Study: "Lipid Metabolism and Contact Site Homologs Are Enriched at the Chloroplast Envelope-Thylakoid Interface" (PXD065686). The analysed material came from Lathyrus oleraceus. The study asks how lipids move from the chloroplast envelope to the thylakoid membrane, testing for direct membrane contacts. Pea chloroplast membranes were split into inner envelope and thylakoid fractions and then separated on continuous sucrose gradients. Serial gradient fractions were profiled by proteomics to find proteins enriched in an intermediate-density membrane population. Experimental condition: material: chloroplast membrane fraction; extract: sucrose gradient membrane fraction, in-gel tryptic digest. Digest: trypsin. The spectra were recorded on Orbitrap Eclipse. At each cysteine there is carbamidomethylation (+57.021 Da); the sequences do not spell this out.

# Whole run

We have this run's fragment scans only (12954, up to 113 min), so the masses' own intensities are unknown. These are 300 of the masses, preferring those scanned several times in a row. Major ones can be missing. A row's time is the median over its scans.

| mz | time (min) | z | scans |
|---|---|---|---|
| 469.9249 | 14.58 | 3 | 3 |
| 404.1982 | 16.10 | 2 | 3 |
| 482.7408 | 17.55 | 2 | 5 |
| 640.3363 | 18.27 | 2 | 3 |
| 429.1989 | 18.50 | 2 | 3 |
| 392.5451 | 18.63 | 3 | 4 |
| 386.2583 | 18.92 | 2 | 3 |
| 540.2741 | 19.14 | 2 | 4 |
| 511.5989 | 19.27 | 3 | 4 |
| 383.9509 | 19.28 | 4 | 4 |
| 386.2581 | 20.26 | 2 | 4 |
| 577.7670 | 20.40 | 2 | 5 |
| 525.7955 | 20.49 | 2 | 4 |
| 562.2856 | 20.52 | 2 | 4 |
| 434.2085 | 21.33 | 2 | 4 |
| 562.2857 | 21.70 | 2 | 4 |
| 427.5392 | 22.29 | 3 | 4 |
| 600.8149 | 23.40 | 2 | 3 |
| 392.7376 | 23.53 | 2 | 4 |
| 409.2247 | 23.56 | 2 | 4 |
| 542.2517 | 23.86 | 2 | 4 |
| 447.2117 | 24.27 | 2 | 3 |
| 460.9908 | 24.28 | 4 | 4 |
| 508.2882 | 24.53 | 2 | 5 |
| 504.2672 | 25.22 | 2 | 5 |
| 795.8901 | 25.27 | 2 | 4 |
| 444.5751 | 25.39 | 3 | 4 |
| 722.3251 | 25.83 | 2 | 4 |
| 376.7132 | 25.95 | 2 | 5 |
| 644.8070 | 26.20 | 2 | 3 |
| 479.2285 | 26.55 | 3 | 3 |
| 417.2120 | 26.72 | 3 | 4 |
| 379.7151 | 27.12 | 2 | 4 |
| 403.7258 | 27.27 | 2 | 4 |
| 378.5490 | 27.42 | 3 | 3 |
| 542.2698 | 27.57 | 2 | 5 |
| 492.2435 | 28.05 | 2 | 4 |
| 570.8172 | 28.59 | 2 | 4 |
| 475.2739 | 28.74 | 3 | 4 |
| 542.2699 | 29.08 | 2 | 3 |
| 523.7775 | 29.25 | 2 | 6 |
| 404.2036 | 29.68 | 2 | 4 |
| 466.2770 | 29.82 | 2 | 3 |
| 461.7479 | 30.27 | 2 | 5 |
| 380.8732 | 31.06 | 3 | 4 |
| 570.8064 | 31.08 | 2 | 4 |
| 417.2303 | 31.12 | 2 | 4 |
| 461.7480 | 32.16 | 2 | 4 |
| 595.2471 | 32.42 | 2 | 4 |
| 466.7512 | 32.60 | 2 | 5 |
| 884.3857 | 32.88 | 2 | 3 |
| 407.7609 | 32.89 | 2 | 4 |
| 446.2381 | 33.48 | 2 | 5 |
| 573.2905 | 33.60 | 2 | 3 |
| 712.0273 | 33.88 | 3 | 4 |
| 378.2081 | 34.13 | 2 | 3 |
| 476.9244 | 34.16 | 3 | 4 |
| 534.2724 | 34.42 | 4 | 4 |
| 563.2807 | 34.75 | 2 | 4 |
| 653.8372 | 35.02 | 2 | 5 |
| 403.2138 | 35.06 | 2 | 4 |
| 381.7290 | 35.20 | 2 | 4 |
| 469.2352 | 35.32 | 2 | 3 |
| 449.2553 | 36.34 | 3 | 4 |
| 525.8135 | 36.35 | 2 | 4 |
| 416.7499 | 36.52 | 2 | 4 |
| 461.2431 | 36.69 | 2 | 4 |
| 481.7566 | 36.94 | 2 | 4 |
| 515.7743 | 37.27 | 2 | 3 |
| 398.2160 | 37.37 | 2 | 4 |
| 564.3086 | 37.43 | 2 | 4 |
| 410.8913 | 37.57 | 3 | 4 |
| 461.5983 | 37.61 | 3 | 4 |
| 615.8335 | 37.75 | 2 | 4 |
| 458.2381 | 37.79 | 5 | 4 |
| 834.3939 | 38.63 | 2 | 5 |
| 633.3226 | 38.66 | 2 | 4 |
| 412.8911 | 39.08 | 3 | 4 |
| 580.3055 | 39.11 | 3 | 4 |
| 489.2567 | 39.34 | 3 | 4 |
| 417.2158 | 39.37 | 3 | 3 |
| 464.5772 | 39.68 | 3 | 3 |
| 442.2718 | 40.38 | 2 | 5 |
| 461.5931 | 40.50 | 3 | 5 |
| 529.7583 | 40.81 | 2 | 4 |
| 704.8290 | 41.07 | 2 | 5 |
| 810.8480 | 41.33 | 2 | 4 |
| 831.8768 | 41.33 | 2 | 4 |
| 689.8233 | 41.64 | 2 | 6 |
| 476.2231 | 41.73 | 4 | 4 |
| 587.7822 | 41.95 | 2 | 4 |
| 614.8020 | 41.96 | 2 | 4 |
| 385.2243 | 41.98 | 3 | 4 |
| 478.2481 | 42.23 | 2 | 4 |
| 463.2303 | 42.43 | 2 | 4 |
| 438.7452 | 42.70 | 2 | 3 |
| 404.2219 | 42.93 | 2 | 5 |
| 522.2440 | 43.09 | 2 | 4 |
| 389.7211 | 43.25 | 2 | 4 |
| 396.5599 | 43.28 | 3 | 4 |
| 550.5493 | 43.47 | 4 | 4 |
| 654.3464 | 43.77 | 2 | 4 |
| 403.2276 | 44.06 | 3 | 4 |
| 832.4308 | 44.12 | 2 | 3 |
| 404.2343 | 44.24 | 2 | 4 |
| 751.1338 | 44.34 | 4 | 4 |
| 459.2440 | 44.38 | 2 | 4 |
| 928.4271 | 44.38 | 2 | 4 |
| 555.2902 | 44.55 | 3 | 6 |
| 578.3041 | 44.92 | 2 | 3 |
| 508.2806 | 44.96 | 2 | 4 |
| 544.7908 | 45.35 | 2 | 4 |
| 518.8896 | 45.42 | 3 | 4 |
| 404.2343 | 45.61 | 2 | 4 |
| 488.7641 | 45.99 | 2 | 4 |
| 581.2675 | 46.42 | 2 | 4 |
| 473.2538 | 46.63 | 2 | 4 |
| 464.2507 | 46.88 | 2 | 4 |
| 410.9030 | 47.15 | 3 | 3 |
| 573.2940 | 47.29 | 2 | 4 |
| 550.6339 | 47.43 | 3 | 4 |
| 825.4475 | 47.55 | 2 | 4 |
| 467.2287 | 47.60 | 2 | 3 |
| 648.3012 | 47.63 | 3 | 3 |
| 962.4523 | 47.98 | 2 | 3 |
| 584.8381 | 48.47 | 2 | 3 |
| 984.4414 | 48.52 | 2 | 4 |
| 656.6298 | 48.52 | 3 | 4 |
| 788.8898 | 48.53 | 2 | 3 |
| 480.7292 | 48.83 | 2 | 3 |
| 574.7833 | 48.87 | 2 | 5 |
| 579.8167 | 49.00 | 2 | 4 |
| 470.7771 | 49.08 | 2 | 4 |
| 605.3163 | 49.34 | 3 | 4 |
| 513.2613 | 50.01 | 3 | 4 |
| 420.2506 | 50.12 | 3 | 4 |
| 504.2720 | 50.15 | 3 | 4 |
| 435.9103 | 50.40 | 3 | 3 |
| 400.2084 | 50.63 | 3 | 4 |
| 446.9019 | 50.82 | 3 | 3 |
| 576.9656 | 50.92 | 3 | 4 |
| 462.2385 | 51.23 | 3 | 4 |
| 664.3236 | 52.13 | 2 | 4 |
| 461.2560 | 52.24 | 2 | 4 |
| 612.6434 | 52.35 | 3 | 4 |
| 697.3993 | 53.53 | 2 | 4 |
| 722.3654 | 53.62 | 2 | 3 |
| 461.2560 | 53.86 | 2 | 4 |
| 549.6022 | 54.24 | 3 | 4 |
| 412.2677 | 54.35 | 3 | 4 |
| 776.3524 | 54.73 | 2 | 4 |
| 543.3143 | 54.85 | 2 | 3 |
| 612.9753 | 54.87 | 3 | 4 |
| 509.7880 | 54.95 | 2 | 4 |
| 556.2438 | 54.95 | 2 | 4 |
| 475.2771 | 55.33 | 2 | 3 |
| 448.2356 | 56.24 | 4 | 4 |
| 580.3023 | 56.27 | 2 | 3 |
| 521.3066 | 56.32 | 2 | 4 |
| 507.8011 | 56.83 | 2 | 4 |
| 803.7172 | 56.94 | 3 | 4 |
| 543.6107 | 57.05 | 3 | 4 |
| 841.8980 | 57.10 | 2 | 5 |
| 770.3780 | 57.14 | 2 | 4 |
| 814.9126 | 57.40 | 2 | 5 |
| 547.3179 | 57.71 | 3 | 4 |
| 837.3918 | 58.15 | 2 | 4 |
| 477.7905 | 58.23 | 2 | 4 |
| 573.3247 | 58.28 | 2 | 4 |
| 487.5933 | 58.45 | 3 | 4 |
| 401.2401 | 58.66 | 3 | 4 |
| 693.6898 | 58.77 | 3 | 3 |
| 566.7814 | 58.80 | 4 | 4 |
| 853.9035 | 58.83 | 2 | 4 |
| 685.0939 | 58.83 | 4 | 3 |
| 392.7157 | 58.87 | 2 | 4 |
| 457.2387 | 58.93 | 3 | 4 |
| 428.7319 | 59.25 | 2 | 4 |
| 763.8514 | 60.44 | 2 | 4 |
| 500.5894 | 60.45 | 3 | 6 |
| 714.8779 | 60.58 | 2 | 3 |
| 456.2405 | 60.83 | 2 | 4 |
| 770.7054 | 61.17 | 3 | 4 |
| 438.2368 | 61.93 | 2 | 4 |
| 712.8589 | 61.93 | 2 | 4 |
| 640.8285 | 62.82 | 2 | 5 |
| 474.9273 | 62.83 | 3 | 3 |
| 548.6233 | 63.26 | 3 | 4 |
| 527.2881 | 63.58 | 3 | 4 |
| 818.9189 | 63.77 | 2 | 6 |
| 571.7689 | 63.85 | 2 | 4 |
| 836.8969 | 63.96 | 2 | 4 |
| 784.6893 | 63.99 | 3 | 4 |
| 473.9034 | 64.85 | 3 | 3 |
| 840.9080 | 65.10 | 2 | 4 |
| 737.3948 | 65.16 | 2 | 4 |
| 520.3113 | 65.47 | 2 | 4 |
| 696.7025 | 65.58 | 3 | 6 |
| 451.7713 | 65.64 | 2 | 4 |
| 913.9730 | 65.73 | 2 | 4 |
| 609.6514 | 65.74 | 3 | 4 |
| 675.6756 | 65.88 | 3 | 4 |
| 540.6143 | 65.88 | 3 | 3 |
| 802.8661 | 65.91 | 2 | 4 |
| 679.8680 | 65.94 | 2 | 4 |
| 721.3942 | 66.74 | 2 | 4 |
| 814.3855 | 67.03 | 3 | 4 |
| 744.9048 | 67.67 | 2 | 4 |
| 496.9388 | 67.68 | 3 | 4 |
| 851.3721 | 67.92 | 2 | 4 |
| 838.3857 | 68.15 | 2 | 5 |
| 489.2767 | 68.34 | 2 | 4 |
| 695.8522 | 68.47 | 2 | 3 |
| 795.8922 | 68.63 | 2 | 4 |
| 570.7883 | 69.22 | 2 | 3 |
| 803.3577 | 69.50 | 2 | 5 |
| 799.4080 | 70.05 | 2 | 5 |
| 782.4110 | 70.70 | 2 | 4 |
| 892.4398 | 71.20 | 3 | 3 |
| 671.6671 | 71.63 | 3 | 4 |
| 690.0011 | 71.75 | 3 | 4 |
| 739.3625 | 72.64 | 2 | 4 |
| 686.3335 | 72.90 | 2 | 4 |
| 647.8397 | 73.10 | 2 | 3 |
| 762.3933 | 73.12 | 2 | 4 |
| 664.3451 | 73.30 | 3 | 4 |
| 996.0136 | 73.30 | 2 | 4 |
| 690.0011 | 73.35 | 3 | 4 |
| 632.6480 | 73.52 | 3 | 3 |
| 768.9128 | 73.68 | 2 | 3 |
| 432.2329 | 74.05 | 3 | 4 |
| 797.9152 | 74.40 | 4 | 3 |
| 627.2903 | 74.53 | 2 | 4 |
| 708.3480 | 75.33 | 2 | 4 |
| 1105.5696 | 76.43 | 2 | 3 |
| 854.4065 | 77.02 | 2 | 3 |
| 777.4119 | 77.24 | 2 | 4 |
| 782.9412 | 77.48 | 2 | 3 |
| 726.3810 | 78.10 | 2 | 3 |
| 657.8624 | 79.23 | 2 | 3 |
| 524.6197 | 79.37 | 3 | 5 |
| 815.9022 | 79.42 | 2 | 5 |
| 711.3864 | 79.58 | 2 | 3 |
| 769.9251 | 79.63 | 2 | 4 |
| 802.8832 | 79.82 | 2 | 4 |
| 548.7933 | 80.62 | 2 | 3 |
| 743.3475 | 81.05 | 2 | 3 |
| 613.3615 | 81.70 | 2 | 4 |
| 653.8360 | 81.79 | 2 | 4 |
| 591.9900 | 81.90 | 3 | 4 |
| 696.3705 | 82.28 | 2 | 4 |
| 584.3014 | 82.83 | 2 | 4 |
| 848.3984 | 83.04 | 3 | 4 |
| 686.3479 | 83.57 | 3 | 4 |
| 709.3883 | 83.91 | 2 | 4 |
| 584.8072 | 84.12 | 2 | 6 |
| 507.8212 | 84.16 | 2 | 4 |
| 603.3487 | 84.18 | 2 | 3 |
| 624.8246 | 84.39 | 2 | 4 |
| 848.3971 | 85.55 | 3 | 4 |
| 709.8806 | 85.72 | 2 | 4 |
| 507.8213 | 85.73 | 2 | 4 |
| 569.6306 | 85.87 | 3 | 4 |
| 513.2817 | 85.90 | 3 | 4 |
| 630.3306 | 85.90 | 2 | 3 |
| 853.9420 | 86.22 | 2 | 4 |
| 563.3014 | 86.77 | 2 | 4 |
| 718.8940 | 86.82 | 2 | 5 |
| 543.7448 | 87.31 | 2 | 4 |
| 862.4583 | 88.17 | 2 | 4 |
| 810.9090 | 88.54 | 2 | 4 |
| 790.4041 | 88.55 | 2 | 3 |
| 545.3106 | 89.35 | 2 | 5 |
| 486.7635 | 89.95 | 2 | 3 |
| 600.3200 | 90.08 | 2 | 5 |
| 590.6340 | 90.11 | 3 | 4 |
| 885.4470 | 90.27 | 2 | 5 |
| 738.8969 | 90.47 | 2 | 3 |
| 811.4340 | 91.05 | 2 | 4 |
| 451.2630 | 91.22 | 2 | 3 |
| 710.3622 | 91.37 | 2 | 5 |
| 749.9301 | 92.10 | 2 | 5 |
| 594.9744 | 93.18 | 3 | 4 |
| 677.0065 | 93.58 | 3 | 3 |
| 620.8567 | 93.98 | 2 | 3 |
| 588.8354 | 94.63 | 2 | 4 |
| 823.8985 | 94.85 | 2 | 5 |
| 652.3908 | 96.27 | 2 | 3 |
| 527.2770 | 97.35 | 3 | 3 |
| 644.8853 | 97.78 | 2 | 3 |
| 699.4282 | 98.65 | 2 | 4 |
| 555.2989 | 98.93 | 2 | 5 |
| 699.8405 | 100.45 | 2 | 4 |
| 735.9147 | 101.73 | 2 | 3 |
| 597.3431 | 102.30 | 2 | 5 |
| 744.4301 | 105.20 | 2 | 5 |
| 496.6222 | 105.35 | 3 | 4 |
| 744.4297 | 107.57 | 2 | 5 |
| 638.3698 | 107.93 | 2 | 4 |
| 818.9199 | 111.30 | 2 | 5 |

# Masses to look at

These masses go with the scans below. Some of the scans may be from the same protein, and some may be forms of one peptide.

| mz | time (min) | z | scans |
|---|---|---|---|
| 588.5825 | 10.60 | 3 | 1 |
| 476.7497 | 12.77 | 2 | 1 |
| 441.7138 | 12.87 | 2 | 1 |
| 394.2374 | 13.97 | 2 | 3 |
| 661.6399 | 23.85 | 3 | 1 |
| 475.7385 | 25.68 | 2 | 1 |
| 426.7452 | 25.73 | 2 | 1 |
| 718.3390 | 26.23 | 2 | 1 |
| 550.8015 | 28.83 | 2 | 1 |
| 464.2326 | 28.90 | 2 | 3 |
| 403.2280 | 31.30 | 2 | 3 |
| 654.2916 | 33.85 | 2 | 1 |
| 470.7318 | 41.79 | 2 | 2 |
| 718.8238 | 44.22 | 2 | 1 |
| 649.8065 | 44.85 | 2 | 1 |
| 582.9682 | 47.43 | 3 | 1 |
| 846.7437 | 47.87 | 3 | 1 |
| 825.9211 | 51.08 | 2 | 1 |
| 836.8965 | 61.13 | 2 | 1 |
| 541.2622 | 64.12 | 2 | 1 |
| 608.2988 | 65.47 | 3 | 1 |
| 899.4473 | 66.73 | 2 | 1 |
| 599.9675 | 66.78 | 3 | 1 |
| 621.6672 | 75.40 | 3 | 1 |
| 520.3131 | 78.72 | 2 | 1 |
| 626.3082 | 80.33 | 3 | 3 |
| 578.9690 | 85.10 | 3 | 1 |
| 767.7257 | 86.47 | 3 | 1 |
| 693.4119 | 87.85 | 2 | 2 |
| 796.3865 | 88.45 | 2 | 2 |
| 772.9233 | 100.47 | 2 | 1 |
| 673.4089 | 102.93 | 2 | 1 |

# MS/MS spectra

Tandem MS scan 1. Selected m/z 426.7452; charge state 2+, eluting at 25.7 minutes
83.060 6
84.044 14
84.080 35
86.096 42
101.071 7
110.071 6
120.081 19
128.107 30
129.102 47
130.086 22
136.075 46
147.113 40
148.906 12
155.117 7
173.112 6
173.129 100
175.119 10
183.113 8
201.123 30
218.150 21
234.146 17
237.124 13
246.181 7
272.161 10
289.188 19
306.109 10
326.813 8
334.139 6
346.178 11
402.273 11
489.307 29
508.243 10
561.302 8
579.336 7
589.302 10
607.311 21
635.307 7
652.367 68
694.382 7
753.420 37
Proposed sequence: VTYSLAAK (secure, 99%)
Source protein: AB hydrolase-1 domain-containing protein (KIW84_036225, A0A9D5B6Q8)
Identified fragments: 84.080 = Imm-K-17, 86.096 = Imm-L/I, 129.102 = y1-18, 130.086 = y1-17, 136.075 = Imm-Y, 147.113 = y1, 173.129 = a2, 183.113 = b2-18, 201.123 = b2, 218.150 = y2, 272.161 = y3-17, 289.188 = y3, 346.178 = b3-18, 402.273 = y4, 489.307 = y5, 652.367 = y6, 753.420 = y7

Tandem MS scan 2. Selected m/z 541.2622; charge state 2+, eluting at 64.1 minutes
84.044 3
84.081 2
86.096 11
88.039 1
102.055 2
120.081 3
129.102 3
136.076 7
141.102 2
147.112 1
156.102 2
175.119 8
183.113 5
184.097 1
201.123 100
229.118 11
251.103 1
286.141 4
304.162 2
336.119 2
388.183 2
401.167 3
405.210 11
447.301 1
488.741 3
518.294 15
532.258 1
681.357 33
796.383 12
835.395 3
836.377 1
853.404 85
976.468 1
Proposed sequence: DLGDYLTER (secure, 99%)
Source protein: Carbamoyl phosphate synthase small chain, chloroplastic (KIW84_052040, A0A9D4WP14)
Identified fragments: 84.044 = Imm-E-18, 86.096 = Imm-L/I, 88.039 = a1, 102.055 = Imm-E, 136.076 = Imm-Y, 175.119 = y1, 201.123 = a2, 229.118 = b2, 286.141 = b3, 304.162 = y2, 336.119 = internal GDY, 388.183 = y3-17, 401.167 = b4, 405.210 = y3, 518.294 = y4, 532.258 = parent-18^2+, 681.357 = y5, 796.383 = y6, 835.395 = y7-18, 836.377 = y7-17, 853.404 = y7

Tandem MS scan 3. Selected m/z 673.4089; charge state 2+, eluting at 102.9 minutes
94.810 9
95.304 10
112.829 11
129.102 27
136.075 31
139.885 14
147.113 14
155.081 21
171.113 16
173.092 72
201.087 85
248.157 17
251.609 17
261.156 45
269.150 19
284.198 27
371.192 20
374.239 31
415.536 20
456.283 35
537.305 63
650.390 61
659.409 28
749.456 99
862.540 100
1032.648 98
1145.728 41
Proposed sequence: AELGLLVLYLNK (secure, 99%)
Source protein: Peroxisomal biogenesis factor (KIW84_033723, A0A9D4XWM4)
Identified fragments: 129.102 = y1-18, 136.075 = Imm-Y, 147.113 = y1, 171.113 = internal LG, 173.092 = a2, 201.087 = b2, 261.156 = y2, 284.198 = internal LGL, 371.192 = b4, 374.239 = y3, 537.305 = y4, 650.390 = y5, 749.456 = y6, 862.540 = y7, 1032.648 = y9, 1145.728 = y10

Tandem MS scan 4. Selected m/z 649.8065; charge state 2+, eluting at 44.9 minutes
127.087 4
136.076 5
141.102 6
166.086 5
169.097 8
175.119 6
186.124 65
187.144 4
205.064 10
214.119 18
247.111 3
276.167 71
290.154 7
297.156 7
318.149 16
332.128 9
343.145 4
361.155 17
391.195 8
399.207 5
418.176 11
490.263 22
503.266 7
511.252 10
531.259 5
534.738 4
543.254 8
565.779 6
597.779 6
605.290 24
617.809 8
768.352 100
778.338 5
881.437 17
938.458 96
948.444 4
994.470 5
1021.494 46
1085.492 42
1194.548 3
Proposed sequence: NVM(ox)GIYDVDTR (secure, 99%)
Source protein: Carbamoyl phosphate synthase small chain, chloroplastic (KIW84_052040, A0A9D4WP14)
Identified fragments: 136.076 = Imm-Y, 175.119 = y1, 186.124 = a2, 205.064 = internal M(ox)G, 214.119 = b2, 247.111 = internal VM(ox), 276.167 = y2, 297.156 = b3-64, 318.149 = internal M(ox)GI, 343.145 = b3-18, 361.155 = b3, 391.195 = y3, 418.176 = b4, 490.263 = y4, 503.266 = a5, 511.252 = y9-64^2+, 531.259 = b5, 534.738 = y9-17^2+, 543.254 = y9^2+, 605.290 = y5, 617.809 = parent-64^2+, 768.352 = y6, 881.437 = y7, 938.458 = y8, 1021.494 = y9-64, 1085.492 = y9

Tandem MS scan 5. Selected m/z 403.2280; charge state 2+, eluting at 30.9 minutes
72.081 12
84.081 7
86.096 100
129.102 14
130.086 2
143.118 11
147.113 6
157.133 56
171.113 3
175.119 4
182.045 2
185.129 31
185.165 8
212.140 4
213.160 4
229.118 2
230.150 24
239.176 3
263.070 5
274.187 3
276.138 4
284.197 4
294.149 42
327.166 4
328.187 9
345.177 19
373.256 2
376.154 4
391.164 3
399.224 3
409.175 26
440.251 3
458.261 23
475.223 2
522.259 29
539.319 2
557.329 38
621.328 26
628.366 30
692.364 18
Proposed sequence: LAVLDM(ox)K (secure, 99%)
Source protein: Uncharacterized protein (KIW84_071551, A0A9D4ZTV3)
Identified fragments: 72.081 = Imm-V, 84.081 = Imm-K-17, 86.096 = Imm-L/I, 129.102 = y1-18, 130.086 = y1-17, 143.118 = internal AV-28, 147.113 = y1, 157.133 = a2, 171.113 = internal AV, 185.129 = b2, 185.165 = internal VL-28, 213.160 = internal VL, 229.118 = internal LD, 230.150 = y2-64, 263.070 = internal DM(ox), 276.138 = y2-18, 284.197 = b3, 294.149 = y2, 328.187 = internal VLD, 345.177 = y3-64, 376.154 = internal LDM(ox), 391.164 = y3-18, 399.224 = internal AVLD, 409.175 = y3, 458.261 = y4-64, 475.223 = internal VLDM(ox), 522.259 = y4, 557.329 = y5-64, 621.328 = y5, 628.366 = y6-64, 692.364 = y6

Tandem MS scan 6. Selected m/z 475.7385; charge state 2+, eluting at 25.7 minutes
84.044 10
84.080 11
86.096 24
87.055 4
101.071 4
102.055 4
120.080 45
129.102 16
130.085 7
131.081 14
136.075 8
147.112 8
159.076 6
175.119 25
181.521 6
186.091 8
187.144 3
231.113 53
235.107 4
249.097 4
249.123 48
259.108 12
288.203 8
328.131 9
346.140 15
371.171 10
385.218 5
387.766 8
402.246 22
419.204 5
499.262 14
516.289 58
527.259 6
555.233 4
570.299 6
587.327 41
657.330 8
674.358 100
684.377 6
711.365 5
Proposed sequence: EFSANNIR (secure, 99%)
Source protein: Phospho-2-dehydro-3-deoxyheptonate aldolase (KIW84_015708, A0A9D5BRX0)
Identified fragments: 84.044 = Imm-E-18, 86.096 = Imm-L/I, 87.055 = Imm-N, 102.055 = a1, 120.080 = Imm-F, 131.081 = internal SA-28, 159.076 = internal SA, 175.119 = y1, 235.107 = internal FS, 249.123 = a2, 259.108 = b2-18, 288.203 = y2, 346.140 = b3-18, 385.218 = y3-17, 402.246 = y3, 499.262 = y4-17, 516.289 = y4, 570.299 = y5-17, 587.327 = y5, 657.330 = y6-17, 674.358 = y6

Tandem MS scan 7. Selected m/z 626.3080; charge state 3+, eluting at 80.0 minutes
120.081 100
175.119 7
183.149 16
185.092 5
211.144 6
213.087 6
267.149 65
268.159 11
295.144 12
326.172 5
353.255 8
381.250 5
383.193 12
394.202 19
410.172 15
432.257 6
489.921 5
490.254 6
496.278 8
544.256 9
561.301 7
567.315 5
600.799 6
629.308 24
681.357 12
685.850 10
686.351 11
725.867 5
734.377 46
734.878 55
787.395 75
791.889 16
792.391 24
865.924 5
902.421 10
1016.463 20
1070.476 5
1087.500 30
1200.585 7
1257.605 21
Proposed sequence: FFDPLGLANDPEEKER (secure, 99%)
Source protein: Chlorophyll a-b binding protein, chloroplastic (KIW84_053733, A0A9D5AGK9)
Identified fragments: 120.081 = Imm-F, 175.119 = y1, 183.149 = internal PL-28, 185.092 = internal DP-28, 211.144 = internal PL, 213.087 = internal DP, 267.149 = a2, 295.144 = b2, 326.172 = internal DPL, 381.250 = internal PLGL, 383.193 = internal DPLG, 394.202 = y6^2+, 410.172 = b3, 432.257 = y3, 489.921 = y13^3+, 490.254 = y13^3+ 13C, 544.256 = y9^2+, 561.301 = y4, 600.799 = y10^2+, 629.308 = y11^2+, 685.850 = y12^2+, 686.351 = y12^2+ 13C, 725.867 = y13-17^2+, 734.377 = y13^2+, 734.878 = y13^2+ 13C, 787.395 = y6, 791.889 = y14^2+, 792.391 = y14^2+ 13C, 902.421 = y7, 1016.463 = y8, 1070.476 = y9-17, 1087.500 = y9, 1200.585 = y10, 1257.605 = y11

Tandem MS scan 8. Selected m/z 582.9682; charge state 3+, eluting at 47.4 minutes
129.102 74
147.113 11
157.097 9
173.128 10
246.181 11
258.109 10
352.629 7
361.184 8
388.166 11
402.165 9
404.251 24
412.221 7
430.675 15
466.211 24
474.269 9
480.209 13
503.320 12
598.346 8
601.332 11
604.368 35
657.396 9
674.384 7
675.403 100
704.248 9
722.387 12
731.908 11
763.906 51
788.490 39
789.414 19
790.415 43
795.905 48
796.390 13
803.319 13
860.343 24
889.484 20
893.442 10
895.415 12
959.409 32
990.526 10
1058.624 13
Proposed sequence: GVM(ox)M(ox)THGNVLATVSAVK (secure, 99%)
Source protein: Long chain acyl-CoA synthetase 9 (KIW84_061175, A0A9D5A3T3)
Identified fragments: 129.102 = a2, 147.113 = y1, 157.097 = b2, 246.181 = y2, 404.251 = y4, 430.675 = b8^2+, 480.209 = b9^2+, 503.320 = y5, 598.346 = y12^2+, 604.368 = y6, 657.396 = y7-18, 675.403 = y7, 722.387 = y14^2+, 763.906 = y15-64^2+, 788.490 = y8, 795.905 = y15^2+, 860.343 = b8, 895.415 = b9-64, 959.409 = b9, 1058.624 = y11

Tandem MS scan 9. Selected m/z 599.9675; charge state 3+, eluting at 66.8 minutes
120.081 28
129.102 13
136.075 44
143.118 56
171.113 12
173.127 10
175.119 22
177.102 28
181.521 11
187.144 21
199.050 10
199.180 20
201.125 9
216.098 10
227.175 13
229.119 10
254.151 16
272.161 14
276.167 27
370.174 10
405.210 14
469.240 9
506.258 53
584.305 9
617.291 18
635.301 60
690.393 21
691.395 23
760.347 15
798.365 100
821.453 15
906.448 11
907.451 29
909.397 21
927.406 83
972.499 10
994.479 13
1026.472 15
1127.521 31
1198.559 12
Proposed sequence: GITINTATVEYETETR (secure, 99%)
Source protein: Elongation factor Tu, chloroplastic (tufA, O24310)
Identified fragments: 136.075 = Imm-Y, 143.118 = a2, 171.113 = b2, 173.127 = internal TV-28, 175.119 = y1, 201.125 = internal TV, 216.098 = internal NT, 229.119 = internal VE, 254.151 = b3-18, 272.161 = b3, 276.167 = y2, 405.210 = y3, 506.258 = y4, 617.291 = y5-18, 635.301 = y5, 798.365 = y6, 909.397 = y7-18, 927.406 = y7, 1026.472 = y8, 1127.521 = y9, 1198.559 = y10

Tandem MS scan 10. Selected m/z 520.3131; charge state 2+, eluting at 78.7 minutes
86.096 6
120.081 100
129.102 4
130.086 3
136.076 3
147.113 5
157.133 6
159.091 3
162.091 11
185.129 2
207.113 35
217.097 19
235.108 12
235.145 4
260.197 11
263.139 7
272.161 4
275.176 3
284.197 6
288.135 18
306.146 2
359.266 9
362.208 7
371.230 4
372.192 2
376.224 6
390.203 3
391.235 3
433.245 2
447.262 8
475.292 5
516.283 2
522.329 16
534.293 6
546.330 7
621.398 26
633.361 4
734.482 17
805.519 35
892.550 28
Proposed sequence: FSAIVYVLK (secure, 99%)
Source protein: Elongation factor Tu, chloroplastic (tufA, O24310)
Identified fragments: 86.096 = Imm-L/I, 120.081 = Imm-F, 129.102 = y1-18, 130.086 = y1-17, 136.076 = Imm-Y, 147.113 = y1, 157.133 = internal AI-28, 185.129 = internal AI, 207.113 = a2, 217.097 = b2-18, 235.108 = b2, 235.145 = internal VY-28, 260.197 = y2, 263.139 = internal VY, 272.161 = internal SAI, 284.197 = internal AIV, 288.135 = b3-18, 306.146 = b3, 359.266 = y3, 362.208 = internal VYV, 371.230 = internal SAIV, 376.224 = internal IVY, 447.262 = internal AIVY, 475.292 = internal IVYV, 522.329 = y4, 621.398 = y5, 734.482 = y6, 805.519 = y7, 892.550 = y8

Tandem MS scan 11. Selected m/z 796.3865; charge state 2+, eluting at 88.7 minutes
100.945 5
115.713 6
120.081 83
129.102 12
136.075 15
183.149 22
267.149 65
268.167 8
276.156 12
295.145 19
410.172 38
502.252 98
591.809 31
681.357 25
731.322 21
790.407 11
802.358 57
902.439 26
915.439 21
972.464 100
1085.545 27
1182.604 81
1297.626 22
Against scan 7, the neutral mass is about 285.14 Da lighter. Shared peaks include that scan's b2 and b3. Shifted by that mass: that scan's y4 to 276.156 (y2 here), y6 to 502.252 (y4 here), y8 to 731.322 (y6 here), y9 to 802.358 (y7 here), y10 to 915.439 (y8 here).
Proposed sequence: FFDPLGLANDPEEK (secure, 99%)
Source protein: Chlorophyll a-b binding protein, chloroplastic (KIW84_053733, A0A9D5AGK9)
Identified fragments: 120.081 = Imm-F, 129.102 = y1-18, 267.149 = a2, 268.167 = internal PLG, 276.156 = y2, 295.145 = b2, 410.172 = b3, 502.252 = y4, 591.809 = y11^2+, 731.322 = y6, 790.407 = b7, 802.358 = y7, 915.439 = y8, 972.464 = y9, 1085.545 = y10, 1182.604 = y11, 1297.626 = y12

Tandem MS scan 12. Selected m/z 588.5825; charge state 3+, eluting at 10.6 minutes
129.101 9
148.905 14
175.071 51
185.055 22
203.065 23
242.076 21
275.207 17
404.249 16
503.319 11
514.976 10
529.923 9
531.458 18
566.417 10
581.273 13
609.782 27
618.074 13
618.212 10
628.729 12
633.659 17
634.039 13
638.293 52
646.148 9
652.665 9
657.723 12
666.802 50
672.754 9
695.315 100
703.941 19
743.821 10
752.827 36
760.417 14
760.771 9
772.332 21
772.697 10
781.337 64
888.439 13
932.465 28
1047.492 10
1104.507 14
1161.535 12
Proposed sequence: DSGDGGGGGGDGDQEVEKK (secure, 99%)
Source protein: signal peptidase I (KIW84_070406, A0A9D4ZUE7)
Identified fragments: 129.101 = y1-18, 175.071 = a2, 185.055 = b2-18, 203.065 = b2, 242.076 = b3-18, 275.207 = y2, 404.249 = y3, 503.319 = y4, 581.273 = y11^2+, 609.782 = y12^2+, 638.293 = y13^2+, 666.802 = y14^2+, 695.315 = y15^2+, 743.821 = y16-18^2+, 752.827 = y16^2+, 760.417 = y6, 772.332 = y17-18^2+, 781.337 = y17^2+, 932.465 = y8, 1047.492 = y9, 1104.507 = y10, 1161.535 = y11

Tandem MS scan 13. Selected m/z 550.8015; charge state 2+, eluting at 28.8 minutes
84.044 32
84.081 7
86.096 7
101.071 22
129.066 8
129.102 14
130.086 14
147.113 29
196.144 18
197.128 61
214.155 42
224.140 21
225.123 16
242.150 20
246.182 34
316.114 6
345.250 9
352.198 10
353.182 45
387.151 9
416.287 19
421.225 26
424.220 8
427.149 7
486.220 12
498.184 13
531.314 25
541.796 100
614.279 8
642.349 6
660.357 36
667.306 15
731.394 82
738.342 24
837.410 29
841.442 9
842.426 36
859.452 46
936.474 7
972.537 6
Proposed sequence: QLQAEDAVVK (secure, 99%)
Source protein: Small ribosomal subunit protein bS1c (KIW84_014467, A0A9D5BN94)
Identified fragments: 84.044 = Imm-E-18, 84.081 = Imm-K-17, 86.096 = Imm-L/I, 101.071 = a1, 129.102 = y1-18, 130.086 = y1-17, 147.113 = y1, 214.155 = a2, 224.140 = b2-18, 225.123 = b2-17, 242.150 = b2, 246.182 = y2, 316.114 = internal AED, 345.250 = y3, 352.198 = b3-18, 353.182 = b3-17, 387.151 = internal AEDA, 416.287 = y4, 421.225 = y8-18^2+, 424.220 = b4-17, 531.314 = y5, 541.796 = parent-18^2+, 642.349 = y6-18, 660.357 = y6, 667.306 = b6-18, 731.394 = y7, 738.342 = b7-18, 837.410 = b8-18, 841.442 = y8-18, 842.426 = y8-17, 859.452 = y8, 936.474 = b9-18, 972.537 = y9

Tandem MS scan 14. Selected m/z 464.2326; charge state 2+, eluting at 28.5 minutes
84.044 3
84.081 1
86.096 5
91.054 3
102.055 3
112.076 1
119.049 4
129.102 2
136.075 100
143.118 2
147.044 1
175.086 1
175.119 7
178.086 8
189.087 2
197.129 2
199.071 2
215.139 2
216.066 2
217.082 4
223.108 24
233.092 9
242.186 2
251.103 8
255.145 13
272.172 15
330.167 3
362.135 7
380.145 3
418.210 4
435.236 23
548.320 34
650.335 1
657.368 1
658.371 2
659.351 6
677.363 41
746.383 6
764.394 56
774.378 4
Proposed sequence: YSEIYPR (secure, 99%)
Source protein: Acetyl-coenzyme A carboxylase carboxyl transferase subunit beta, chloroplastic (accD, P18823)
Identified fragments: 84.044 = Imm-E-18, 86.096 = Imm-L/I, 102.055 = Imm-E, 136.075 = Imm-Y, 175.119 = y1, 189.087 = internal SE-28, 199.071 = internal SE-18, 217.082 = internal SE, 223.108 = a2, 233.092 = b2-18, 251.103 = b2, 255.145 = y2-17, 272.172 = y2, 330.167 = internal SEI, 362.135 = b3-18, 380.145 = b3, 418.210 = y3-17, 435.236 = y3, 548.320 = y4, 659.351 = y5-18, 677.363 = y5, 746.383 = y6-18, 764.394 = y6

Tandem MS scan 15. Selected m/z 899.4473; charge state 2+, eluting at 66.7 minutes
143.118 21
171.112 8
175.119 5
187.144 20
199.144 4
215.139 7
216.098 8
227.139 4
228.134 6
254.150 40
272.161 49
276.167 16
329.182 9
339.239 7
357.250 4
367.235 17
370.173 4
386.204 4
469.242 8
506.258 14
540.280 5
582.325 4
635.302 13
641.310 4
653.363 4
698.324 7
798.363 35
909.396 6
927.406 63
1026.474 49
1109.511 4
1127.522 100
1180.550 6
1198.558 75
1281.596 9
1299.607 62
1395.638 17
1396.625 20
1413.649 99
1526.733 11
Same neutral mass as scan 9, at another charge and at about the same time. Recurring here: scan 9's y2, y4, y5, y6, y7, y8, y9 and y10.
Proposed sequence: GITINTATVEYETETR (secure, 99%)
Source protein: Elongation factor Tu, chloroplastic (tufA, O24310)
Identified fragments: 143.118 = a2, 171.112 = b2, 175.119 = y1, 187.144 = internal IT-28, 215.139 = internal IT, 216.098 = internal NT, 228.134 = internal IN, 254.150 = b3-18, 272.161 = b3, 276.167 = y2, 329.182 = internal TIN, 367.235 = b4-18, 506.258 = y4, 582.325 = b6-18, 635.302 = y5, 653.363 = b7-18, 698.324 = y12-18^2+, 798.363 = y6, 909.396 = y7-18, 927.406 = y7, 1026.474 = y8, 1109.511 = y9-18, 1127.522 = y9, 1180.550 = y10-18, 1198.558 = y10, 1281.596 = y11-18, 1299.607 = y11, 1395.638 = y12-18, 1396.625 = y12-17, 1413.649 = y12, 1526.733 = y13

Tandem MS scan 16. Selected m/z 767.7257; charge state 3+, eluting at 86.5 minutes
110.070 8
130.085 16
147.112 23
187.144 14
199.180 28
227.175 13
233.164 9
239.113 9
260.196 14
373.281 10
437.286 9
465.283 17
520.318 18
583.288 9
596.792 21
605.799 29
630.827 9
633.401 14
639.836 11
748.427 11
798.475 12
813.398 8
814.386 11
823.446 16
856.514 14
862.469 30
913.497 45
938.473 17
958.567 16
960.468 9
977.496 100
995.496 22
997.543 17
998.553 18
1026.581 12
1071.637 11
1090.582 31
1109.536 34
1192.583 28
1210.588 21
Proposed sequence: no peptide assigned
Some peaks fit a peptide that may have been co-isolated: IITHPNFNGNTLDNDIM(ox)LIK (3+, m/z 767.06): 147.112 = y1, 227.175 = b2, 260.196 = y2, 373.281 = y3, 465.283 = b4, 520.318 = y4, 633.401 = y5, 748.427 = y6, 823.446 = b7, 862.469 = y7, 977.496 = y8, 1090.582 = y9

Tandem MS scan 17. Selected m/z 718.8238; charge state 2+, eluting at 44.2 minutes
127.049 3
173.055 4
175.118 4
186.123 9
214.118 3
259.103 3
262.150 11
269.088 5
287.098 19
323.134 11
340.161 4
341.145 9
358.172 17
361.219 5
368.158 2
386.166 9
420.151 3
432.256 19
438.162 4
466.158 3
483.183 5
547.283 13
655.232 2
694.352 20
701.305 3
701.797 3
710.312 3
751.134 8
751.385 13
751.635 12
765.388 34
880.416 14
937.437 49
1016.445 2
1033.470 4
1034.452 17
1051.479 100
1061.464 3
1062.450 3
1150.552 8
Proposed sequence: GDNVNGDAFDAVSR (secure, 99%)
Source protein: Phospho-2-dehydro-3-deoxyheptonate aldolase (KIW84_015708, A0A9D5BRX0)
Identified fragments: 173.055 = b2, 175.118 = y1, 186.123 = internal NV-28, 214.118 = internal NV, 259.103 = a3, 262.150 = y2, 269.088 = b3-18, 287.098 = b3, 358.172 = a4, 361.219 = y3, 368.158 = b4-18, 386.166 = b4, 432.256 = y4, 483.183 = b5-17, 547.283 = y5, 655.232 = b7-17, 694.352 = y6, 710.312 = parent-17^2+, 765.388 = y7, 880.416 = y8, 937.437 = y9, 1033.470 = y10-18, 1034.452 = y10-17, 1051.479 = y10, 1150.552 = y11

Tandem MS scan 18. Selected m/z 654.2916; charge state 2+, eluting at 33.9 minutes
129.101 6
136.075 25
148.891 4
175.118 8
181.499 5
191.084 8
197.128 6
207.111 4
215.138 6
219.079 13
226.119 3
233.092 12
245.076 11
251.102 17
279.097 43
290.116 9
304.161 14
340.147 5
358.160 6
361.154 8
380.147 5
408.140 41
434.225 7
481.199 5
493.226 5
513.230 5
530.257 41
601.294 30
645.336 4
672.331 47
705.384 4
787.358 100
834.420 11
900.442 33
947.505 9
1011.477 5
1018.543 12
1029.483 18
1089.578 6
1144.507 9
Proposed sequence: YDEIDAAPEER (secure, 99%)
Source protein: Elongation factor Tu, chloroplastic (tufA, O24310)
Identified fragments: 136.075 = Imm-Y, 175.118 = y1, 245.076 = internal DE, 251.102 = a2, 279.097 = b2, 304.161 = y2, 358.160 = internal DEI, 380.147 = a3, 408.140 = b3, 513.230 = y4-17, 530.257 = y4, 601.294 = y5, 672.331 = y6, 787.358 = y7, 900.442 = y8, 1011.477 = y9-18, 1029.483 = y9, 1144.507 = y10

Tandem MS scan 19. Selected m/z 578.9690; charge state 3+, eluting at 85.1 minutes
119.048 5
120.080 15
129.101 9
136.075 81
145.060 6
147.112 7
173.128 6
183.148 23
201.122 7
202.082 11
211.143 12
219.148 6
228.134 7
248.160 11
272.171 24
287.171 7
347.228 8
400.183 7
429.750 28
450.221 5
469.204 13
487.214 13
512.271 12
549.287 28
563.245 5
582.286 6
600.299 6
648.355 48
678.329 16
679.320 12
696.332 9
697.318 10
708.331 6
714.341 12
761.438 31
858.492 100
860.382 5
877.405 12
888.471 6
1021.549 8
Proposed sequence: SGGLGDLNYPLVSDVTK (secure, 99%)
Source protein: thioredoxin-dependent peroxiredoxin (KIW84_031243, A0A9D4XUG1)
Identified fragments: 129.101 = y1-18, 136.075 = Imm-Y, 145.060 = b2, 147.112 = y1, 173.128 = internal VT-28, 183.148 = internal PL-28, 201.122 = internal VT, 202.082 = b3, 211.143 = internal PL, 228.134 = internal LN, 248.160 = y2, 347.228 = y3, 400.183 = internal GDLN, 429.750 = y8^2+, 469.204 = b6-18, 487.214 = b6, 512.271 = internal PLVSD, 549.287 = y5, 582.286 = b7-18, 600.299 = b7, 648.355 = y6, 696.332 = b8-18, 697.318 = b8-17, 714.341 = b8, 761.438 = y7, 858.492 = y8, 860.382 = b9-17, 877.405 = b9, 1021.549 = y9

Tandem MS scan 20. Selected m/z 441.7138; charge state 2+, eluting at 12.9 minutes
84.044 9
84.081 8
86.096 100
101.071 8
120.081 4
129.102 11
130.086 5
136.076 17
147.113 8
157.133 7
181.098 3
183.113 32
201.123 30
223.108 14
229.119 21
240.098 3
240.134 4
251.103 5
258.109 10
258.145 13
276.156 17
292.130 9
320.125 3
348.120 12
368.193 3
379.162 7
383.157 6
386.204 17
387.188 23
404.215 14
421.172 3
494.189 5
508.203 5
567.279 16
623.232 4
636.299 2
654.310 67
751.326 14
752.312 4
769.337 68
Proposed sequence: LDSYQEK (secure, 99%)
Source protein: Acetyl-coenzyme A carboxylase carboxyl transferase subunit beta, chloroplastic (accD, P18823)
Identified fragments: 84.044 = Imm-E-18, 84.081 = Imm-K-17, 86.096 = Imm-L/I, 101.071 = Imm-Q, 129.102 = y1-18, 130.086 = y1-17, 136.076 = Imm-Y, 147.113 = y1, 201.123 = a2, 223.108 = internal SY-28, 229.119 = b2, 240.098 = internal QE-18, 251.103 = internal SY, 258.109 = internal QE, 258.145 = y2-18, 276.156 = y2, 292.130 = internal YQ, 379.162 = internal SYQ, 386.204 = y3-18, 387.188 = y3-17, 404.215 = y3, 421.172 = internal YQE, 494.189 = internal DSYQ, 508.203 = internal SYQE, 567.279 = y4, 636.299 = y5-18, 654.310 = y5, 751.326 = y6-18, 752.312 = y6-17, 769.337 = y6

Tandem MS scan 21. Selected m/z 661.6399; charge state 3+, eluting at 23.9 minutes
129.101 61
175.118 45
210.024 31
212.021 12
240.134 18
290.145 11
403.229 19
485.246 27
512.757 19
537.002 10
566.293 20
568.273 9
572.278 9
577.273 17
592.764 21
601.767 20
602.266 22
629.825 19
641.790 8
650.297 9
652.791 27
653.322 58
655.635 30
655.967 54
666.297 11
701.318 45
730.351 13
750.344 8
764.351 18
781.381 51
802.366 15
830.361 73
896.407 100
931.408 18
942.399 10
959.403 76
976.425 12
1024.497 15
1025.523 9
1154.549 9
Proposed sequence: NRVDSEEEKDQSYIDR (secure, 99%)
Source protein: Acetyl-coenzyme A carboxylase carboxyl transferase subunit beta, chloroplastic (accD, P18823)
Identified fragments: 175.118 = y1, 290.145 = y2, 403.229 = y3, 485.246 = b4, 512.757 = y8^2+, 566.293 = y4, 568.273 = y9-18^2+, 572.278 = b5, 577.273 = y9^2+, 592.764 = b10-18^2+, 601.767 = b10^2+, 602.266 = b10^2+ 13C, 653.322 = y5, 655.635 = parent-18^3+, 655.967 = parent-17^3+, 701.318 = b6, 764.351 = y6-17, 781.381 = y6, 802.366 = a7, 830.361 = b7, 896.407 = y7, 931.408 = a8, 959.403 = b8, 1024.497 = y8

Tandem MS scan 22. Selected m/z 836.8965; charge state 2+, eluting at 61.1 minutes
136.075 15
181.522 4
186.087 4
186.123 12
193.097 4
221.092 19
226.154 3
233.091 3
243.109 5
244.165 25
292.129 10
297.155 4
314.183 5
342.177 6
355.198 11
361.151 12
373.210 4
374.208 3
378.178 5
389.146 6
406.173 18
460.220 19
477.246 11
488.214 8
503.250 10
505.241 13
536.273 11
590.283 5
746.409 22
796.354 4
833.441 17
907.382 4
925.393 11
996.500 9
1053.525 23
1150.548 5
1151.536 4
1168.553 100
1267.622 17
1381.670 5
Proposed sequence: YGANVDGYSPIYEPK (secure, 99%)
Source protein: Photosystem II 10 kDa polypeptide, chloroplastic (KIW84_010153, A0A9D5BDU1)
Identified fragments: 136.075 = Imm-Y, 186.087 = internal AN, 193.097 = a2, 221.092 = b2, 226.154 = y2-18, 243.109 = internal GAN, 244.165 = y2, 292.129 = b3, 342.177 = internal GANV, 355.198 = y3-18, 373.210 = y3, 374.208 = internal PIY, 378.178 = a4, 389.146 = b4-17, 406.173 = b4, 477.246 = a5, 488.214 = b5-17, 503.250 = internal PIYE, 505.241 = b5, 536.273 = y4, 746.409 = y6, 833.441 = y7, 996.500 = y8, 1053.525 = y9, 1150.548 = y10-18, 1151.536 = y10-17, 1168.553 = y10, 1267.622 = y11, 1381.670 = y12

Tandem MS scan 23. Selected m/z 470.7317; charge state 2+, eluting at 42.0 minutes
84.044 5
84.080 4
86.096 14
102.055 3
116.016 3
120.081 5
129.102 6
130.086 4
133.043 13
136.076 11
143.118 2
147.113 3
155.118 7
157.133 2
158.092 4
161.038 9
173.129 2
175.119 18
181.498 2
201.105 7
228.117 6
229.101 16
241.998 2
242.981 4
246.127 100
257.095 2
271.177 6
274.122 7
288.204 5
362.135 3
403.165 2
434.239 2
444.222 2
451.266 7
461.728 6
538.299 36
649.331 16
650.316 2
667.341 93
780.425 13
Proposed sequence: CIESYLR (secure, 99%)
Source protein: Acetyl-coenzyme A carboxylase carboxyl transferase subunit beta, chloroplastic (accD, P18823)
Identified fragments: 84.044 = Imm-E-18, 86.096 = Imm-L/I, 102.055 = Imm-E, 133.043 = a1, 136.076 = Imm-Y, 158.092 = y1-17, 175.119 = y1, 246.127 = a2, 271.177 = y2-17, 274.122 = b2, 288.204 = y2, 403.165 = b3, 434.239 = y3-17, 451.266 = y3, 461.728 = parent-18^2+, 538.299 = y4, 649.331 = y5-18, 650.316 = y5-17, 667.341 = y5, 780.425 = y6

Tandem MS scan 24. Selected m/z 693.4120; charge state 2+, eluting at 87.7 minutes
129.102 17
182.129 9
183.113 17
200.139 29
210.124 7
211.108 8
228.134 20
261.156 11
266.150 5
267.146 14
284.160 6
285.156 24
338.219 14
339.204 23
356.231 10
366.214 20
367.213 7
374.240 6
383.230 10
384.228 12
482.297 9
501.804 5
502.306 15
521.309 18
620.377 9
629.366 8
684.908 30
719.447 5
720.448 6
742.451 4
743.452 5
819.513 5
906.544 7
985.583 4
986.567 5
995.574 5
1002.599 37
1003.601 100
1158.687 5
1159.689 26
Proposed sequence: QVGVPSVVVFLNK (secure, 99%)
Source protein: Elongation factor Tu, chloroplastic (tufA, O24310)
Identified fragments: 129.102 = y1-18, 200.139 = a2, 210.124 = b2-18, 211.108 = b2-17, 228.134 = b2, 261.156 = y2, 266.150 = internal VPS-18, 267.146 = b3-18, 284.160 = internal VPS, 285.156 = b3, 356.231 = y3-18, 366.214 = b4-18, 374.240 = y3, 383.230 = internal VPSV, 384.228 = b4, 482.297 = internal PSVVV, 501.804 = y9^2+, 521.309 = y4, 620.377 = y5, 629.366 = internal PSVVVF, 719.447 = y6, 1002.599 = y9, 1158.687 = y11

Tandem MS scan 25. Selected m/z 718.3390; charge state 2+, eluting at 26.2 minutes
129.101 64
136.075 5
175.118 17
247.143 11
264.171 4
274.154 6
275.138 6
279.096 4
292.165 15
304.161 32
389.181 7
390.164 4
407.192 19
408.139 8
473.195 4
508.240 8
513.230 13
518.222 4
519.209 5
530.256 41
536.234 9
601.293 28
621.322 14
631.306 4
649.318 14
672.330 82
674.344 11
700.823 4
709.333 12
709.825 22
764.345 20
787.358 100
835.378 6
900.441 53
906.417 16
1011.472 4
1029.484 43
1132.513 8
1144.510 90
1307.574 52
Relative to scan 18, the neutral mass is about 128.09 Da heavier. Shared peaks include scan 18's y2, y4, y5, y6, y7, y8, y9 and y10. Moved by the same mass: scan 18's b2 to 407.192 (b3 here), b3 to 536.234 (b4 here).
Proposed sequence: KYDEIDAAPEER (secure, 99%)
Source protein: Elongation factor Tu, chloroplastic (tufA, O24310)
Identified fragments: 136.075 = Imm-Y, 175.118 = y1, 264.171 = a2, 274.154 = b2-18, 275.138 = b2-17, 279.096 = internal YD, 292.165 = b2, 304.161 = y2, 389.181 = b3-18, 390.164 = b3-17, 407.192 = b3, 408.139 = internal YDE, 508.240 = a4, 513.230 = y4-17, 518.222 = b4-18, 519.209 = b4-17, 530.256 = y4, 536.234 = b4, 601.293 = y5, 621.322 = a5, 631.306 = b5-18, 649.318 = b5, 672.330 = y6, 709.333 = parent-18^2+, 709.825 = parent-17^2+, 764.345 = b6, 787.358 = y7, 835.378 = b7, 900.441 = y8, 906.417 = b8, 1011.472 = y9-18, 1029.484 = y9, 1132.513 = b10, 1144.510 = y10, 1307.574 = y11

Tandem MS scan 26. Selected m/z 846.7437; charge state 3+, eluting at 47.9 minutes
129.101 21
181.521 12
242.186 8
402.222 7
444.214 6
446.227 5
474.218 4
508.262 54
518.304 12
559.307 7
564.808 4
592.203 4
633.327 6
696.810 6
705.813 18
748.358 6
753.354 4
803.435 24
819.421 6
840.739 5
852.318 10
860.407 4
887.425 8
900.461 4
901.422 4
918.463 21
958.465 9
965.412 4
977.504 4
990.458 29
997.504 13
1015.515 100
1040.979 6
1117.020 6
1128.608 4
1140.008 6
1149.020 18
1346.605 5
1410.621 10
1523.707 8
Proposed sequence: IKTDTPYGTGGGM(ox)DLPN(deam)GLDASGRK (probable, 90%)
Source protein: Photosystem II 10 kDa polypeptide, chloroplastic (KIW84_010153, A0A9D5BDU1)
Identified fragments: 129.101 = y1-18, 242.186 = b2, 402.222 = y8^2+, 446.227 = internal KTDT, 508.262 = y10^2+, 518.304 = y5, 559.307 = b5, 564.808 = y11^2+, 633.327 = y6, 696.810 = b14-18^2+, 705.813 = b14^2+, 753.354 = b15-18^2+, 803.435 = y8, 819.421 = b7, 840.739 = parent-18^3+, 860.407 = y18^2+, 900.461 = y9-18, 918.463 = y9, 958.465 = y20-64^2+, 990.458 = y20^2+, 997.504 = y10-18, 1015.515 = y10, 1040.979 = y21^2+, 1117.020 = y23-64^2+, 1128.608 = y11, 1140.008 = y23-18^2+, 1149.020 = y23^2+, 1410.621 = b14, 1523.707 = b15

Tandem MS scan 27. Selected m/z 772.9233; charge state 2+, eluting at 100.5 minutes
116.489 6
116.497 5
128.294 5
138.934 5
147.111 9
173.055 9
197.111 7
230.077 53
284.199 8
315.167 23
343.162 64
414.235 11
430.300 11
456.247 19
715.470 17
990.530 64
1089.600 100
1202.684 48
Proposed sequence: DGGLIVCDATLGLLK (secure, 99%)
Source protein: Strictosidine synthase conserved region domain-containing protein (KIW84_013723, A0A9D5GY75)
Identified fragments: 147.111 = y1, 173.055 = b2, 230.077 = b3, 284.199 = internal GLI, 315.167 = a4, 343.162 = b4, 430.300 = y4, 456.247 = b5, 715.470 = y7, 990.530 = y9, 1089.600 = y10, 1202.684 = y11

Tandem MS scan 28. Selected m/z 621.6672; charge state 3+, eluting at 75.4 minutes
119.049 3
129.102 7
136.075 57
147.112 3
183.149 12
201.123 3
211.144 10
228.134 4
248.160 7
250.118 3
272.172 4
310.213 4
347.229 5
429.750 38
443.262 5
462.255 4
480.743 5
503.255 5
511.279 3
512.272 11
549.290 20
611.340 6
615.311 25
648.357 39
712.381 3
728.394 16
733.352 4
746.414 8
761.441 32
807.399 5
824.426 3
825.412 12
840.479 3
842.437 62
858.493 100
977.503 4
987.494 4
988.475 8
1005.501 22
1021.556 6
Relative to scan 19, the neutral mass is about 128.09 Da heavier. The peaks in common include that scan's y2, y3, y5, y6, y7, y8, y8^2+ and y9. Moved by the same mass: that scan's b6 to 615.311 (b7 here), b7 to 728.394 (b8 here), b8 to 842.437 (b9 here), b9 to 1005.501 (b10 here).
Proposed sequence: KSGGLGDLNYPLVSDVTK (secure, 99%)
Source protein: thioredoxin-dependent peroxiredoxin (KIW84_031243, A0A9D4XUG1)
Identified fragments: 129.102 = y1-18, 136.075 = Imm-Y, 147.112 = y1, 183.149 = internal PL-28, 201.123 = internal VT, 211.144 = internal PL, 228.134 = internal LN, 248.160 = y2, 310.213 = internal PLV, 347.229 = y3, 429.750 = y8^2+, 443.262 = b5, 462.255 = y4, 503.255 = b10^2+, 511.279 = y9^2+, 512.272 = internal PLVSD, 549.290 = y5, 611.340 = internal PLVSDV, 615.311 = b7, 648.357 = y6, 728.394 = b8, 761.441 = y7, 824.426 = y16^2+, 825.412 = b9-17, 840.479 = y8-18, 842.437 = b9, 858.493 = y8, 977.503 = a10, 987.494 = b10-18, 988.475 = b10-17, 1005.501 = b10, 1021.556 = y9

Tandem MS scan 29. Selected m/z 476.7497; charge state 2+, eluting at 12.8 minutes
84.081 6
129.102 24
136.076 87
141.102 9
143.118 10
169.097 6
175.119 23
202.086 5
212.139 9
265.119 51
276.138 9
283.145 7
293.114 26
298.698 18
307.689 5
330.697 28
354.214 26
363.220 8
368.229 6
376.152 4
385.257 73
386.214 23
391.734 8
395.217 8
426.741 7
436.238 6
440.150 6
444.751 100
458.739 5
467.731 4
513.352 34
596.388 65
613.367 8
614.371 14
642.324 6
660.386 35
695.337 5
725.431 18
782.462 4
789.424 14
Proposed sequence: YEM(ox)KPIR (secure, 99%)
Source protein: signal peptidase I (KIW84_070406, A0A9D4ZUE7)
Identified fragments: 84.081 = Imm-K-17, 136.076 = Imm-Y, 175.119 = y1, 265.119 = a2, 276.138 = internal M(ox)K, 293.114 = b2, 298.698 = y5-64^2+, 330.697 = y5^2+, 363.220 = y6-64^2+, 368.229 = y3-17, 376.152 = b3-64, 385.257 = y3, 386.214 = y6-18^2+, 395.217 = y6^2+, 440.150 = b3, 444.751 = parent-64^2+, 513.352 = y4, 596.388 = y5-64, 660.386 = y5, 725.431 = y6-64, 789.424 = y6

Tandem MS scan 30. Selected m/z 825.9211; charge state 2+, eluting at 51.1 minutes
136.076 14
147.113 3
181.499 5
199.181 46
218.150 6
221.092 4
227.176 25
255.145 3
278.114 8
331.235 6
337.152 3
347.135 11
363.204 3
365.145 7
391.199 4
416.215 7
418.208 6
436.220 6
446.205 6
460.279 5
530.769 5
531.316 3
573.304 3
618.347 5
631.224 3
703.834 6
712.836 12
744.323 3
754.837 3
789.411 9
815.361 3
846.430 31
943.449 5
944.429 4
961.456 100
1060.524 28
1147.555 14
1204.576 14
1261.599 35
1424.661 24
Proposed sequence: not identified

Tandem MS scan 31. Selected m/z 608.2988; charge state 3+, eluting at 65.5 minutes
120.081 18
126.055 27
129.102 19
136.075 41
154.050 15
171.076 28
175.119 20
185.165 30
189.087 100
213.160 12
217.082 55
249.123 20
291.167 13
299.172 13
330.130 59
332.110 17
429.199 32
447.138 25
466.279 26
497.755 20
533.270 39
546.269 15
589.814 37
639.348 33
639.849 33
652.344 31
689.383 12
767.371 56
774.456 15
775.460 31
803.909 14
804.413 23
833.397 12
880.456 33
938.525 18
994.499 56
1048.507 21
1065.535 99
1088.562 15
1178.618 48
Proposed sequence: SEDDVVIANLDADKYR (secure, 99%)
Source protein: protein disulfide-isomerase (KIW84_064444, A0A9D4WBQ9)
Identified fragments: 136.075 = Imm-Y, 175.119 = y1, 185.165 = internal VI-28, 189.087 = a2, 213.160 = internal VI, 217.082 = b2, 299.172 = internal IAN, 330.130 = internal DDV, 332.110 = b3, 429.199 = internal DDVV, 447.138 = b4, 466.279 = y3, 497.755 = y8^2+, 533.270 = y9^2+, 589.814 = y10^2+, 639.348 = y11^2+, 639.849 = y11^2+ 13C, 652.344 = y5, 767.371 = y6, 803.909 = y14^2+, 804.413 = y14^2+ 13C, 880.456 = y7, 994.499 = y8, 1048.507 = y9-17, 1065.535 = y9, 1178.618 = y10

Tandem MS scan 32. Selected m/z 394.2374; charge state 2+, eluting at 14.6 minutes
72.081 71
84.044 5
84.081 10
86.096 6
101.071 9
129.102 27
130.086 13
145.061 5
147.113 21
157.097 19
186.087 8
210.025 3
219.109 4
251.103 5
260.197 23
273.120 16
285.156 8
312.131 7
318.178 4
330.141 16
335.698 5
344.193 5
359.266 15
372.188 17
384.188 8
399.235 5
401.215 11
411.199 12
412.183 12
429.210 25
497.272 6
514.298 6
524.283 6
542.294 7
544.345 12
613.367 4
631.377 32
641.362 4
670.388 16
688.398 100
Proposed sequence: VGSGQVIK (secure, 99%)
Source protein: peptidylprolyl isomerase (KIW84_075613, A0A9D4VVT5)
Identified fragments: 72.081 = Imm-V, 84.044 = Imm-Q-17, 84.081 = Imm-K-17, 86.096 = Imm-L/I, 101.071 = Imm-Q, 129.102 = a2, 130.086 = y1-17, 145.061 = internal GS, 147.113 = y1, 157.097 = b2, 186.087 = internal GQ, 260.197 = y2, 273.120 = internal SGQ, 285.156 = internal GQV, 330.141 = internal GSGQ, 335.698 = y7-18^2+, 359.266 = y3, 372.188 = internal SGQV, 401.215 = a5, 411.199 = b5-18, 412.183 = b5-17, 429.210 = b5, 544.345 = y5, 613.367 = y6-18, 631.377 = y6, 641.362 = b7, 670.388 = y7-18, 688.398 = y7

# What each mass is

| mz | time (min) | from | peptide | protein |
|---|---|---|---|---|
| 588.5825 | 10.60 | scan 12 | DSGDGGGGGGDGDQEVEKK | signal peptidase I (A0A9D4ZUE7) |
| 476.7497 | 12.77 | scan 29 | YEM(ox)KPIR | signal peptidase I (A0A9D4ZUE7) |
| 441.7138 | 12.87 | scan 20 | LDSYQEK | accD |
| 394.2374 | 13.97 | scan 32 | VGSGQVIK | peptidylprolyl isomerase (A0A9D4VVT5) |
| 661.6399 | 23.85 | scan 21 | NRVDSEEEKDQSYIDR | accD |
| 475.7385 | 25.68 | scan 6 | EFSANNIR | Phospho-2-dehydro-3-deoxyheptonate aldolase (A0A9D5BRX0) |
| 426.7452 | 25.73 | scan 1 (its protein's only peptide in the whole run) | VTYSLAAK | AB hydrolase-1 domain-containing protein (A0A9D5B6Q8) (rests on one peptide) |
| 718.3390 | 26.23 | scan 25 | KYDEIDAAPEER | tufA |
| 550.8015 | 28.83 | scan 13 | QLQAEDAVVK | Small ribosomal subunit protein bS1c (A0A9D5BN94) |
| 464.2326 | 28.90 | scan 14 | YSEIYPR | accD |
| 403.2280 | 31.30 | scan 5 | LAVLDM(ox)K | Uncharacterized protein (A0A9D4ZTV3) |
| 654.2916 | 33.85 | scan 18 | YDEIDAAPEER | tufA |
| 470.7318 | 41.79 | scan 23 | CIESYLR | accD |
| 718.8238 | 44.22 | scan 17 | GDNVNGDAFDAVSR | Phospho-2-dehydro-3-deoxyheptonate aldolase (A0A9D5BRX0) |
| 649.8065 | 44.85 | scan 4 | NVM(ox)GIYDVDTR | Carbamoyl phosphate synthase small chain, chloroplastic (A0A9D4WP14) |
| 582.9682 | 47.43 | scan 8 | GVM(ox)M(ox)THGNVLATVSAVK | Long chain acyl-CoA synthetase 9 (A0A9D5A3T3) |
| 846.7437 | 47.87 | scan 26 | IKTDTPYGTGGGM(ox)DLPN(deam)GLDASGRK | Photosystem II 10 kDa polypeptide, chloroplastic (A0A9D5BDU1) |
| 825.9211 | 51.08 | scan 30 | unlabelled | - |
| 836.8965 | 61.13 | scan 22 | YGANVDGYSPIYEPK | Photosystem II 10 kDa polypeptide, chloroplastic (A0A9D5BDU1) |
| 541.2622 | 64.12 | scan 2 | DLGDYLTER | Carbamoyl phosphate synthase small chain, chloroplastic (A0A9D4WP14) |
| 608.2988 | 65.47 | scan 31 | SEDDVVIANLDADKYR | protein disulfide-isomerase (A0A9D4WBQ9) |
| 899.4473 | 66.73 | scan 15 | GITINTATVEYETETR | tufA |
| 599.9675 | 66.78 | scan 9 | GITINTATVEYETETR | tufA |
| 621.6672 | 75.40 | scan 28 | KSGGLGDLNYPLVSDVTK | thioredoxin-dependent peroxiredoxin (A0A9D4XUG1) |
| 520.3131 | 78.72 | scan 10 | FSAIVYVLK | tufA |
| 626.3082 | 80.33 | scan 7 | FFDPLGLANDPEEKER | Chlorophyll a-b binding protein, chloroplastic (A0A9D5AGK9) |
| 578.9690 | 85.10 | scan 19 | SGGLGDLNYPLVSDVTK | thioredoxin-dependent peroxiredoxin (A0A9D4XUG1) |
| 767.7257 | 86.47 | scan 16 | unlabelled | - |
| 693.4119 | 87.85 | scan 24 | QVGVPSVVVFLNK | tufA |
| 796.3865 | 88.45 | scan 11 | FFDPLGLANDPEEK | Chlorophyll a-b binding protein, chloroplastic (A0A9D5AGK9) |
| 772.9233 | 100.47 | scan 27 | DGGLIVCDATLGLLK | Strictosidine synthase conserved region domain-containing protein (A0A9D5GY75) |
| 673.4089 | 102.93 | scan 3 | AELGLLVLYLNK | Peroxisomal biogenesis factor (A0A9D4XWM4) |

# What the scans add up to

- Scans 2 and 4: 2 peptides of Carbamoyl phosphate synthase small chain, chloroplastic (KIW84_052040, A0A9D4WP14). These scans cover residues 140-159 of its 431 residues.
- Scans 6 and 17: 2 peptides of Phospho-2-dehydro-3-deoxyheptonate aldolase (KIW84_015708, A0A9D5BRX0). These scans cover residues 121-128 and 180-193 of its 507 residues.
- Scans 7 and 11: 2 peptides of Chlorophyll a-b binding protein, chloroplastic (KIW84_053733, A0A9D5AGK9). These scans cover residues 223-238 of its 277 residues.
- Scans 9, 10, 15, 18, 24 and 25: 5 peptides of Elongation factor Tu, chloroplastic (tufA, O24310). These scans cover residues 125-136, 139-154, 204-216 and 394-402 of its 488 residues.
- Scans 12 and 29: 2 peptides of signal peptidase I (KIW84_070406, A0A9D4ZUE7). These scans cover residues 86-104 and 234-240 of its 310 residues.
- Scans 14, 20, 21 and 23: 4 peptides of Acetyl-coenzyme A carboxylase carboxyl transferase subunit beta, chloroplastic (accD, P18823). These scans cover residues 84-90, 196-202, 342-348 and 385-400 of its 590 residues.
- Scans 19 and 28: 2 peptides of thioredoxin-dependent peroxiredoxin (KIW84_031243, A0A9D4XUG1). These scans cover residues 158-175 of its 264 residues.
- Scans 22 and 26: 2 peptides of Photosystem II 10 kDa polypeptide, chloroplastic (KIW84_010153, A0A9D5BDU1). These scans cover residues 43-67 and 80-94 of its 210 residues.